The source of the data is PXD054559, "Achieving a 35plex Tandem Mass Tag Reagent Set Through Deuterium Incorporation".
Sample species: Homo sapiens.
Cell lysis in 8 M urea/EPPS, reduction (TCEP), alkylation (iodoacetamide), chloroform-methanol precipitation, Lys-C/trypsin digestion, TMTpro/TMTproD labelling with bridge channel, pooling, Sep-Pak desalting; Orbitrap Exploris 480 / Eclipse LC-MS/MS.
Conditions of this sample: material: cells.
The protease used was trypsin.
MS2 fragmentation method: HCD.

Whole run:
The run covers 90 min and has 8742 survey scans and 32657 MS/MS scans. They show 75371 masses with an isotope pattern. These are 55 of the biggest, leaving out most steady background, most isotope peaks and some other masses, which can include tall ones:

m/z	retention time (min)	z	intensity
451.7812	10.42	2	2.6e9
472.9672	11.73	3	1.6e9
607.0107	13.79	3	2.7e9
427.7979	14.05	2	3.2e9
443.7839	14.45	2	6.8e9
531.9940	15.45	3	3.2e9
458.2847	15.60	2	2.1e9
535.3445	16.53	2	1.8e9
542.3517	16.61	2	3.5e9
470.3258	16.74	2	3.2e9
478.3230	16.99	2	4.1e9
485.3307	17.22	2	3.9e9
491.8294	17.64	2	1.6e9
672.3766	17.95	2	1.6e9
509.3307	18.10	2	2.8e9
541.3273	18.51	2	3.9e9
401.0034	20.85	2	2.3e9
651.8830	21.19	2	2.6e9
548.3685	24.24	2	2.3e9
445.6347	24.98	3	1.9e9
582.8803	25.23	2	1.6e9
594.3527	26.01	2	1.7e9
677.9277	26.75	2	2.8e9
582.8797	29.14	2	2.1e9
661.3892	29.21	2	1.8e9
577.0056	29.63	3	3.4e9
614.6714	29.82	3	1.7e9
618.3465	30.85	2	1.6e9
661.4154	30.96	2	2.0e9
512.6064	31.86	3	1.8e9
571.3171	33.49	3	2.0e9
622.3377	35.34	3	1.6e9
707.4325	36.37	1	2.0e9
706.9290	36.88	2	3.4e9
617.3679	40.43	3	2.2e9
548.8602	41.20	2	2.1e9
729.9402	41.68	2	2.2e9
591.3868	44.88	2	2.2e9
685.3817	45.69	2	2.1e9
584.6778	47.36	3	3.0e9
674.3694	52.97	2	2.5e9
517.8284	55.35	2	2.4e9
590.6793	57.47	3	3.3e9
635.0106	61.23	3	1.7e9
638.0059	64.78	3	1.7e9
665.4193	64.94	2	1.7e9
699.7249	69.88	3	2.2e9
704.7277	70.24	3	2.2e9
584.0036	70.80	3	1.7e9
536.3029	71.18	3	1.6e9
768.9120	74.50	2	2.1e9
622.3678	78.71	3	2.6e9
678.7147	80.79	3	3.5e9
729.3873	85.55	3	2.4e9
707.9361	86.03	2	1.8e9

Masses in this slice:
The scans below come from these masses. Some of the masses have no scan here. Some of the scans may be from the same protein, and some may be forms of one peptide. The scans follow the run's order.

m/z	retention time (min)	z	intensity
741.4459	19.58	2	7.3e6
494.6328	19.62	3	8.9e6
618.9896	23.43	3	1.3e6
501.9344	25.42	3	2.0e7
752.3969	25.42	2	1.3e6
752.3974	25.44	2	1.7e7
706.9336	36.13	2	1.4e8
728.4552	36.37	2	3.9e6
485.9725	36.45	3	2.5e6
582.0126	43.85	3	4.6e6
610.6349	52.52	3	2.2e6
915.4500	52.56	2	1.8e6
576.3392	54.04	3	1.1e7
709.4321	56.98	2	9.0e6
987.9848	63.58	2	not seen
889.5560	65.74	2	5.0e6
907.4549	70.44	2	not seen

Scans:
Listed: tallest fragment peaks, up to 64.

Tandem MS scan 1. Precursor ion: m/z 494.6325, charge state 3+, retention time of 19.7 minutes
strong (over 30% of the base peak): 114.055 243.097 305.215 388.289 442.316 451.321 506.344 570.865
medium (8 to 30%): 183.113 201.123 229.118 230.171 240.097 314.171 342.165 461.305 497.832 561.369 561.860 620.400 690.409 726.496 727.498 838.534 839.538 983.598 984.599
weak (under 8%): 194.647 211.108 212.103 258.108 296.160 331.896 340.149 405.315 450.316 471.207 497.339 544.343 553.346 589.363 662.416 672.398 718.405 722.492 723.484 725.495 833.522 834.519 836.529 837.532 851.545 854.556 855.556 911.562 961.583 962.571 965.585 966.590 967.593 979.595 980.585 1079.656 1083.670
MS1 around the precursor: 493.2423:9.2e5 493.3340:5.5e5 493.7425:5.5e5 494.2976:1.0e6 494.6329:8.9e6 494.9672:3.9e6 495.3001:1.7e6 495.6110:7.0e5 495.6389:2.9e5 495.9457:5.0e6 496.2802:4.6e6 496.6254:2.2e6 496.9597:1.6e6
Sequences that fit:
#1 (ac)-AEVEQK(tmtpro)K(tmtpro): high, 99%
Interpreted peaks:
m/z 114.055: b1
m/z 201.123: int(EV-CO)
m/z 211.108: int(EV-H2O)
m/z 229.118: int(EV)
m/z 240.097: int(EQ-H2O)
m/z 243.097: b2
m/z 258.108: int(EQ)
m/z 305.215: intact tag
m/z 314.171: a3
m/z 342.165: b3
m/z 442.316: y2(2+)
m/z 451.321: y1
m/z 471.207: b4
m/z 497.832: y3-NH3(2+)
m/z 506.344: y3(2+)
m/z 561.369: int(QK(tmtpro))
m/z 561.860: y4-H2O(2+)
m/z 570.865: y4(2+)
m/z 620.400: y5(2+)
m/z 672.398: int(EQK(tmtpro)-H2O)
m/z 690.409: int(EQK(tmtpro))

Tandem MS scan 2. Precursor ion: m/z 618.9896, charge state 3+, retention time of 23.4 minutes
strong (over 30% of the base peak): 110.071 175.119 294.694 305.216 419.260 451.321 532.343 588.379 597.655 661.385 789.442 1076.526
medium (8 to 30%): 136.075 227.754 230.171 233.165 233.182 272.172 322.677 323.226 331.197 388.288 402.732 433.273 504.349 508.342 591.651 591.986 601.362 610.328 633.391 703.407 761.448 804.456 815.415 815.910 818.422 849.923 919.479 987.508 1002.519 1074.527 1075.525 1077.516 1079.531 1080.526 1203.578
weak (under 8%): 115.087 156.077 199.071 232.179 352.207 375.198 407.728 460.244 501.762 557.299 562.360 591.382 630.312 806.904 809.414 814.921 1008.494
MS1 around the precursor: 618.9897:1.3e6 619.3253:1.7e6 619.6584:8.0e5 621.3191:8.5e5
Sequences that fit:
#1 (tmtpro)-NIEQM(ox)DTDHK(tmtpro): high, 99%
Interpreted peaks:
m/z 110.071: H immonium
m/z 294.694: y2(2+)
m/z 305.216: intact tag
m/z 352.207: y3(2+)
m/z 402.732: y4(2+)
m/z 419.260: b1
m/z 451.321: y1
m/z 460.244: y5(2+)
m/z 504.349: a2
m/z 532.343: b2
m/z 588.379: y2
m/z 597.655: p-CH4SO(3+)
m/z 633.391: a3
m/z 661.385: b3
m/z 703.407: y3
m/z 761.448: a4
m/z 789.442: b4
m/z 804.456: y4
m/z 919.479: y5
m/z 987.508: b6-CH4SO
m/z 1002.519: y6-CH4SO
m/z 1203.578: b8-CH4SO

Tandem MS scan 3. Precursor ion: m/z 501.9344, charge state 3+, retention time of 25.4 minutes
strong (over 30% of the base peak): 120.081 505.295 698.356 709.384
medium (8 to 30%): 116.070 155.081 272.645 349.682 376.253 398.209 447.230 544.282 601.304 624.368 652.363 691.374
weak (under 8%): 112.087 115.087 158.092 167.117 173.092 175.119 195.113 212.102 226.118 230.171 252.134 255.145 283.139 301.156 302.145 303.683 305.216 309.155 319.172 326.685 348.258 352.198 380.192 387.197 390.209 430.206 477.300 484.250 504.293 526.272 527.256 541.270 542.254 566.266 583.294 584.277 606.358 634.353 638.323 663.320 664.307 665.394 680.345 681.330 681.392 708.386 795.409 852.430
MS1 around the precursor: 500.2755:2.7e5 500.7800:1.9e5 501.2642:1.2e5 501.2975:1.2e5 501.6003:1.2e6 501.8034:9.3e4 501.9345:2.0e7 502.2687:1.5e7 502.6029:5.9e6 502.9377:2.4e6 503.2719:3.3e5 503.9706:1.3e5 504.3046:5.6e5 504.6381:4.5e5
Sequences that fit:
#1 (tmtpro)-AEFGPPGPGAGSR: high, 99%
Interpreted peaks:
m/z 112.087: R-NH3 immonium
m/z 120.081: F immonium
m/z 155.081: int(GP)
m/z 158.092: y1-NH3
m/z 167.117: int(PP-CO)
m/z 175.119: y1
m/z 195.113: int(PP)
m/z 212.102: int(GPG)
m/z 226.118: int(PGA)
m/z 252.134: int(GPP)
m/z 272.645: y6(2+)
m/z 283.139: int(GPGA)
m/z 301.156: y7(2+)
m/z 302.145: y3-NH3
m/z 305.216: intact tag
m/z 309.155: int(GPPG)
m/z 319.172: y3
m/z 348.258: a1
m/z 349.682: y8(2+)
m/z 376.253: b1
m/z 380.192: int(PGPGA)
m/z 390.209: y4
m/z 398.209: y9(2+)
m/z 430.206: y5-NH3
m/z 447.230: y5
m/z 477.300: a2
m/z 505.295: b2
m/z 526.272: y6-H2O
m/z 527.256: y6-NH3
m/z 544.282: y6
m/z 583.294: y7-H2O
m/z 584.277: y7-NH3
m/z 601.304: y7
m/z 624.368: a3
m/z 634.353: b3-H2O
m/z 652.363: b3
m/z 680.345: y8-H2O
m/z 681.330: y8-NH3
m/z 681.392: a4
m/z 691.374: b4-H2O
m/z 698.356: y8
m/z 709.384: b4
m/z 795.409: y9
m/z 852.430: y10

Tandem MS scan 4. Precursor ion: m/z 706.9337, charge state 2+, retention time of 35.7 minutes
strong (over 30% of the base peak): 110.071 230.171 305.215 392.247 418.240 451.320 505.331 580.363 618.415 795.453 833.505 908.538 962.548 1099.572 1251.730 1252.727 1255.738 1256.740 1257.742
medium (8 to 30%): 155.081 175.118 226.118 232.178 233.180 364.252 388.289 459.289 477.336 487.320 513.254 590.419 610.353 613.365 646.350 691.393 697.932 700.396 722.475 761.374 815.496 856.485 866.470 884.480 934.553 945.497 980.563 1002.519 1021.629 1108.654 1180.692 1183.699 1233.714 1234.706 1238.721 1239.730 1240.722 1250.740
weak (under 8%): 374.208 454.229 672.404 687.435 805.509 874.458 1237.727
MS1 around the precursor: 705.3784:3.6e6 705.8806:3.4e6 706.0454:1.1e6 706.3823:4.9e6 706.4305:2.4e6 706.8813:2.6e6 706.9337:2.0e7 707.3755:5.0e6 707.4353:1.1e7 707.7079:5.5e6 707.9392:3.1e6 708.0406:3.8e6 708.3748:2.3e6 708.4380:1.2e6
Sequences that fit:
#1 (tmtpro)-SLLSQEK(tmtpro): medium, 65%
#2 anything else: very low, 35%
Interpreted peaks:
m/z 305.215: intact tag
m/z 364.252: a1
m/z 392.247: b1
m/z 451.320: y1
m/z 477.336: a2
m/z 487.320: b2-H2O
m/z 505.331: b2
m/z 580.363: y2
m/z 590.419: a3
m/z 618.415: b3
m/z 687.435: b4-H2O
m/z 691.393: y3-NH3
m/z 697.932: p-H2O(2+)
m/z 795.453: y4
m/z 805.509: a5
m/z 815.496: b5-H2O
m/z 833.505: b5
m/z 908.538: y5
m/z 934.553: a6
m/z 962.548: b6
m/z 1021.629: y6

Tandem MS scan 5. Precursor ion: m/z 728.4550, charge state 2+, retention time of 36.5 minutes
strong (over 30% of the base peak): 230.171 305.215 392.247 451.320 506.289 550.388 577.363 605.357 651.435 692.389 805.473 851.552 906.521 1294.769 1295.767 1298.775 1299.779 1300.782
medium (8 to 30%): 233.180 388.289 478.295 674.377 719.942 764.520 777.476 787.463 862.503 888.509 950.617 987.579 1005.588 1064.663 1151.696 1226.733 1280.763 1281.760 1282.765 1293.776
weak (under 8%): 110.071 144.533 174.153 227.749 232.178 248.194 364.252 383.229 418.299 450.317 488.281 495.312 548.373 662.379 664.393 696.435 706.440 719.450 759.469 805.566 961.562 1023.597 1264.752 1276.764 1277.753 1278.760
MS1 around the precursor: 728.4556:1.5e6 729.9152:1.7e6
Sequences that fit:
#1 (tmtpro)-SNVSITVK(tmtpro): high, 99%
Interpreted peaks:
m/z 305.215: intact tag
m/z 364.252: a1
m/z 392.247: b1
m/z 451.320: y1
m/z 478.295: a2
m/z 488.281: b2-H2O
m/z 506.289: b2
m/z 550.388: y2
m/z 577.363: a3
m/z 605.357: b3
m/z 651.435: y3
m/z 664.393: a4
m/z 674.377: b4-H2O
m/z 692.389: b4
m/z 719.450: p-H2O(2+)
m/z 719.942: p-NH3(2+)
m/z 764.520: y4
m/z 777.476: a5
m/z 787.463: b5-H2O
m/z 805.473: b5
m/z 851.552: y5
m/z 888.509: b6-H2O
m/z 906.521: b6
m/z 950.617: y6
m/z 987.579: b7-H2O
m/z 1005.588: b7
m/z 1064.663: y7

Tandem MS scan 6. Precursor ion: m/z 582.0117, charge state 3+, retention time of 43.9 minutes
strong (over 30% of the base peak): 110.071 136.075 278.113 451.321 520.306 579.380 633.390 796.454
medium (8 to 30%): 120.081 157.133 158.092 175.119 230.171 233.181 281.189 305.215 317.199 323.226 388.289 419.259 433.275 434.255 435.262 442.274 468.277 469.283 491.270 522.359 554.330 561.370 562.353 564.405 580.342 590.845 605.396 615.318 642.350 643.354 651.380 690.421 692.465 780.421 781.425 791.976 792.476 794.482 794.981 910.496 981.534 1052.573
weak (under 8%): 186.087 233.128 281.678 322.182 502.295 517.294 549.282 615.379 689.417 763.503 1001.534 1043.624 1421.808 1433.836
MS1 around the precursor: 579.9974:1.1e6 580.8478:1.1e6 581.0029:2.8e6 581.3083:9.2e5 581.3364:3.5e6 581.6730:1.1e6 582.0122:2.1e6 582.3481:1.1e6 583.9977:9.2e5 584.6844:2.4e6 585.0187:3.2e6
Sequences that fit:
#1 (tmtpro)-NTIYNAAIQK(tmtpro): high, 99%
Interpreted peaks:
m/z 136.075: Y immonium
m/z 158.092: int(NA-CO)
m/z 186.087: int(NA)
m/z 278.113: int(YN)
m/z 281.678: y2-NH3(2+)
m/z 305.215: intact tag
m/z 419.259: b1
m/z 451.321: y1
m/z 502.295: b2-H2O
m/z 520.306: b2
m/z 561.370: y2-H2O
m/z 562.353: y2-NH3
m/z 579.380: y2
m/z 605.396: a3
m/z 615.379: b3-H2O
m/z 633.390: b3
m/z 692.465: y3
m/z 763.503: y4
m/z 796.454: b4
m/z 910.496: b5
m/z 981.534: b6
m/z 1052.573: b7

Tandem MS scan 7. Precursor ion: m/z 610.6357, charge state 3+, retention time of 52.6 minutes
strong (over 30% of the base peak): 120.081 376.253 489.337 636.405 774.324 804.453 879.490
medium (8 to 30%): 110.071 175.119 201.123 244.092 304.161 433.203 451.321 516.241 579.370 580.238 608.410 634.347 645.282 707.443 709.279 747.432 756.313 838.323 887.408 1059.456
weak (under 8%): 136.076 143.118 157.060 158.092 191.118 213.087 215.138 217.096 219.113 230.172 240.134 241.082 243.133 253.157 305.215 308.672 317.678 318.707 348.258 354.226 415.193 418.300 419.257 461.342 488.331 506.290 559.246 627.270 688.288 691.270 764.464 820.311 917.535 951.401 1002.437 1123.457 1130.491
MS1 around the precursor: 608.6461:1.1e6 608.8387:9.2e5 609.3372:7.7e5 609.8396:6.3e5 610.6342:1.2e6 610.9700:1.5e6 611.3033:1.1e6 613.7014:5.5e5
Sequences that fit:
#1 (tmtpro)-ALFAGDIEEM(ox)EER: high, 99%
Interpreted peaks:
m/z 120.081: F immonium
m/z 158.092: y1-NH3
m/z 175.119: y1
m/z 191.118: int(FA-CO)
m/z 215.138: int(IE-CO)
m/z 219.113: int(FA)
m/z 243.133: int(IE)
m/z 244.092: int(AGD)
m/z 304.161: y2
m/z 305.215: intact tag
m/z 348.258: a1
m/z 376.253: b1
m/z 415.193: y3-H2O
m/z 433.203: y3
m/z 461.342: a2
m/z 489.337: b2
m/z 516.241: y4-CH4SO
m/z 580.238: y4
m/z 608.410: a3
m/z 636.405: b3
m/z 645.282: y5-CH4SO
m/z 691.270: y5-H2O
m/z 707.443: b4
m/z 709.279: y5
m/z 764.464: b5
m/z 774.324: y6-CH4SO
m/z 820.311: y6-H2O
m/z 838.323: y6
m/z 879.490: b6
m/z 887.408: y7-CH4SO
m/z 951.401: y7
m/z 1002.437: y8-CH4SO
m/z 1059.456: y9-CH4SO
m/z 1123.457: y9
m/z 1130.491: y10-CH4SO

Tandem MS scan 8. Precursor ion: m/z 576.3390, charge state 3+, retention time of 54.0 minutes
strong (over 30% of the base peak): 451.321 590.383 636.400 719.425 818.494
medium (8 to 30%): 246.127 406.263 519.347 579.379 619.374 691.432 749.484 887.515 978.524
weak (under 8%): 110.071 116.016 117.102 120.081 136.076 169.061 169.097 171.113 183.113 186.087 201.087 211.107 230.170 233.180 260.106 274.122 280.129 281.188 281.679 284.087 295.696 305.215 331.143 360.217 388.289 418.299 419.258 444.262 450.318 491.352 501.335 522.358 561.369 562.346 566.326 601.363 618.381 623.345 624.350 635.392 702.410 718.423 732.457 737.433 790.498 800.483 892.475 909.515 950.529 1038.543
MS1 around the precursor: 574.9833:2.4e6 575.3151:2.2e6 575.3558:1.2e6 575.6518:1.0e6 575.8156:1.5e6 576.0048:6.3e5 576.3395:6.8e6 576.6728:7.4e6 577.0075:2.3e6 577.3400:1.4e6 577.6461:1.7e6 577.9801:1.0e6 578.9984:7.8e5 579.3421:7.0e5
Sequences that fit:
#1 (tmtpro)-TLAEVC(cam)LGQK(tmtpro): high, 99%
Interpreted peaks:
m/z 171.113: int(LG)
m/z 186.087: int(GQ)
m/z 201.087: int(AE)
m/z 246.127: int(C(cam)L-CO)
m/z 260.106: int(VC(cam))
m/z 274.122: int(C(cam)L)
m/z 281.679: y2-NH3(2+)
m/z 305.215: intact tag
m/z 331.143: int(C(cam)LG)
m/z 406.263: b1
m/z 451.321: y1
m/z 491.352: a2
m/z 501.335: b2-H2O
m/z 519.347: b2
m/z 561.369: y2-H2O
m/z 562.346: y2-NH3
m/z 579.379: y2
m/z 590.383: b3
m/z 619.374: y3-NH3
m/z 636.400: y3
m/z 691.432: a4
m/z 719.425: b4
m/z 732.457: y4-NH3
m/z 749.484: y4
m/z 790.498: a5
m/z 800.483: b5-H2O
m/z 818.494: b5
m/z 909.515: y5
m/z 950.529: a6
m/z 978.524: b6

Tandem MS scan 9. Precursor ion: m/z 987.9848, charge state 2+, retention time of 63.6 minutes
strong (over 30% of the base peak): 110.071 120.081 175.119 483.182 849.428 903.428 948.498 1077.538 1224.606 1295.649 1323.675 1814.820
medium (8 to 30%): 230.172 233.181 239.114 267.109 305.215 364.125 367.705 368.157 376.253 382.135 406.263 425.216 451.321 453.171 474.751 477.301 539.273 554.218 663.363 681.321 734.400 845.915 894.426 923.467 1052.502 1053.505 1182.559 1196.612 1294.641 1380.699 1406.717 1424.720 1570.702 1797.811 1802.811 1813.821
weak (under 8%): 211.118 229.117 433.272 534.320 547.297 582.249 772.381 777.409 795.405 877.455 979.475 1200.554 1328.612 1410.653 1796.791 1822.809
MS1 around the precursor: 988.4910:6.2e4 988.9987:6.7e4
Sequences that fit:
#1 (tmtpro)-TC(cam)DLEEFQTC(cam)LVR: fairly high, 90%
Interpreted peaks:
m/z 120.081: F immonium
m/z 175.119: y1
m/z 305.215: intact tag
m/z 406.263: b1
m/z 547.297: y4
m/z 681.321: b3
m/z 923.467: y7
m/z 979.475: p-NH3(2+)
m/z 1052.502: b6
m/z 1053.505: b6 M+1
m/z 1294.641: y10
m/z 1410.653: b9-H2O
m/z 1570.702: b10-H2O

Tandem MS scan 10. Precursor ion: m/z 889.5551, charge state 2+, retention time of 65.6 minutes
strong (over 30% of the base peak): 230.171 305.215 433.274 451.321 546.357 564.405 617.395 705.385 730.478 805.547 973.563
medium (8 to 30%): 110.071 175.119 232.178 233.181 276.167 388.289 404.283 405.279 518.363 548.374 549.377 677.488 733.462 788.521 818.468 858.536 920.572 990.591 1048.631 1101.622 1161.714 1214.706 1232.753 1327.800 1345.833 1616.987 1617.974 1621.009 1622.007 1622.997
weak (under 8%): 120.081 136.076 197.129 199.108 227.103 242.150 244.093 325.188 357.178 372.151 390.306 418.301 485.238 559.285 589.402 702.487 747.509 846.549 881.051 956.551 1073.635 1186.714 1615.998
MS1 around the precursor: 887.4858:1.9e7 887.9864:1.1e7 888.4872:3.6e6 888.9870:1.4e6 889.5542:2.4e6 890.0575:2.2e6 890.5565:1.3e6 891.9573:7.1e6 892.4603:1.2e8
Sequences that fit:
#1 (tmtpro)-QIALQDQLLK(tmtpro): high, 99%
Interpreted peaks:
m/z 242.150: int(LQ)
m/z 244.093: int(QD)
m/z 305.215: intact tag
m/z 357.178: int(LQD)
m/z 372.151: int(QDQ)
m/z 405.279: a1
m/z 433.274: b1
m/z 451.321: y1
m/z 485.238: int(LQDQ)
m/z 518.363: a2
m/z 546.357: b2
m/z 564.405: y2
m/z 589.402: a3
m/z 617.395: b3
m/z 677.488: y3
m/z 702.487: a4
m/z 730.478: b4
m/z 788.521: y4-NH3
m/z 805.547: y4
m/z 858.536: b5
m/z 920.572: y5
m/z 973.563: b6
m/z 1048.631: y6
m/z 1101.622: b7
m/z 1161.714: y7
m/z 1186.714: a8
m/z 1214.706: b8
m/z 1232.753: y8
m/z 1327.800: b9
m/z 1345.833: y9

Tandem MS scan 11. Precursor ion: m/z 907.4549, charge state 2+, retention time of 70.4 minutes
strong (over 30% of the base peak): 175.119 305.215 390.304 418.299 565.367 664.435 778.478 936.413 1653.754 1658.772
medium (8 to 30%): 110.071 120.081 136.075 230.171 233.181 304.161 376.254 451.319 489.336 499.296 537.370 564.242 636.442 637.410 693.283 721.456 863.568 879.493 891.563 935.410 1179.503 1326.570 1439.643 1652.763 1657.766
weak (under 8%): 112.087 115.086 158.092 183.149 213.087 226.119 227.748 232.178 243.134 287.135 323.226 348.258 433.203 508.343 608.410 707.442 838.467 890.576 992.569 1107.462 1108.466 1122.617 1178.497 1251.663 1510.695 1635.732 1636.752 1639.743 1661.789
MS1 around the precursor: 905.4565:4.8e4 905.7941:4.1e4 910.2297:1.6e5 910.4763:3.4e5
Against scan 7, this peptide measures about 15.99 Da lighter. Shared peaks include that scan's b1, b2, b4, b6, y1, y2 and y3. Moved by the same mass: scan 7's y4 to 564.242, y5 to 693.283, y7 to 935.410, y9 to 1107.462.
Sequences that fit:
#1 (tmtpro)-ALFAGDIEEMEER: high, 99%
Interpreted peaks:
m/z 112.087: R-NH3 immonium
m/z 120.081: F immonium
m/z 158.092: y1-NH3
m/z 175.119: y1
m/z 287.135: y2-NH3
m/z 304.161: y2
m/z 305.215: intact tag
m/z 348.258: a1
m/z 376.254: b1
m/z 433.203: y3
m/z 489.336: b2
m/z 564.242: y4
m/z 608.410: a3
m/z 693.283: y5
m/z 707.442: b4
m/z 879.493: b6
m/z 935.410: y7
m/z 992.569: b7
m/z 1107.462: y9
m/z 1178.497: y10
m/z 1179.503: y10 M+1

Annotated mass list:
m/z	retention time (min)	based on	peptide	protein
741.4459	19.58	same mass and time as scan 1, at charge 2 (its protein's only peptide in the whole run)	(ac)-AEVEQK(tmtpro)K(tmtpro)	RPS15 (rests on one peptide)
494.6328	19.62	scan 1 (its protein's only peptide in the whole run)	(ac)-AEVEQK(tmtpro)K(tmtpro)	RPS15 (rests on one peptide)
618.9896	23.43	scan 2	(tmtpro)-NIEQM(ox)DTDHK(tmtpro)	TRIP11
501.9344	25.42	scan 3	(tmtpro)-AEFGPPGPGAGSR	RNPEP
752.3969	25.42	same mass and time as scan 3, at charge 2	(tmtpro)-AEFGPPGPGAGSR	RNPEP
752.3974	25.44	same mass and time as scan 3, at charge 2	(tmtpro)-AEFGPPGPGAGSR	RNPEP
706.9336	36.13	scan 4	(tmtpro)-SLLSQEK(tmtpro) (uncertain)	TRIP11, if the peptide is right
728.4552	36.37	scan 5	(tmtpro)-SNVSITVK(tmtpro)	PRMT9
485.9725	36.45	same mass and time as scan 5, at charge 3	(tmtpro)-SNVSITVK(tmtpro)	PRMT9
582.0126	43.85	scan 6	(tmtpro)-NTIYNAAIQK(tmtpro)	PRMT9
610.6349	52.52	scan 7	(tmtpro)-ALFAGDIEEM(ox)EER	ELAC2
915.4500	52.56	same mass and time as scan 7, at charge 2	(tmtpro)-ALFAGDIEEM(ox)EER	ELAC2
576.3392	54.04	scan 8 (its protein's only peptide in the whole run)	(tmtpro)-TLAEVC(cam)LGQK(tmtpro)	DSG2 (rests on one peptide)
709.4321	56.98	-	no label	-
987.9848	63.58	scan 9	(tmtpro)-TC(cam)DLEEFQTC(cam)LVR	ELAC2
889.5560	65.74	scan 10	(tmtpro)-QIALQDQLLK(tmtpro)	TRIP11
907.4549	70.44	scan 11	(tmtpro)-ALFAGDIEEMEER	ELAC2

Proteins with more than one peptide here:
- Scans 2 and 10: 2 peptides of Thyroid receptor-interacting protein 11 (TRIP11, Q15643). These scans cover residues 114-123 and 781-790 of its 1979 residues. Scan 4 may belong here too.
- Scans 5 and 6: 2 peptides of Protein arginine N-methyltransferase 9 (PRMT9, Q6P2P2). These scans cover residues 163-172 and 837-844 of its 845 residues.
- Scans 7, 9 and 11: 2 peptides of Zinc phosphodiesterase ELAC protein 2 (ELAC2, Q9BQ52). These scans cover residues 631-643 and 769-781 of its 826 residues.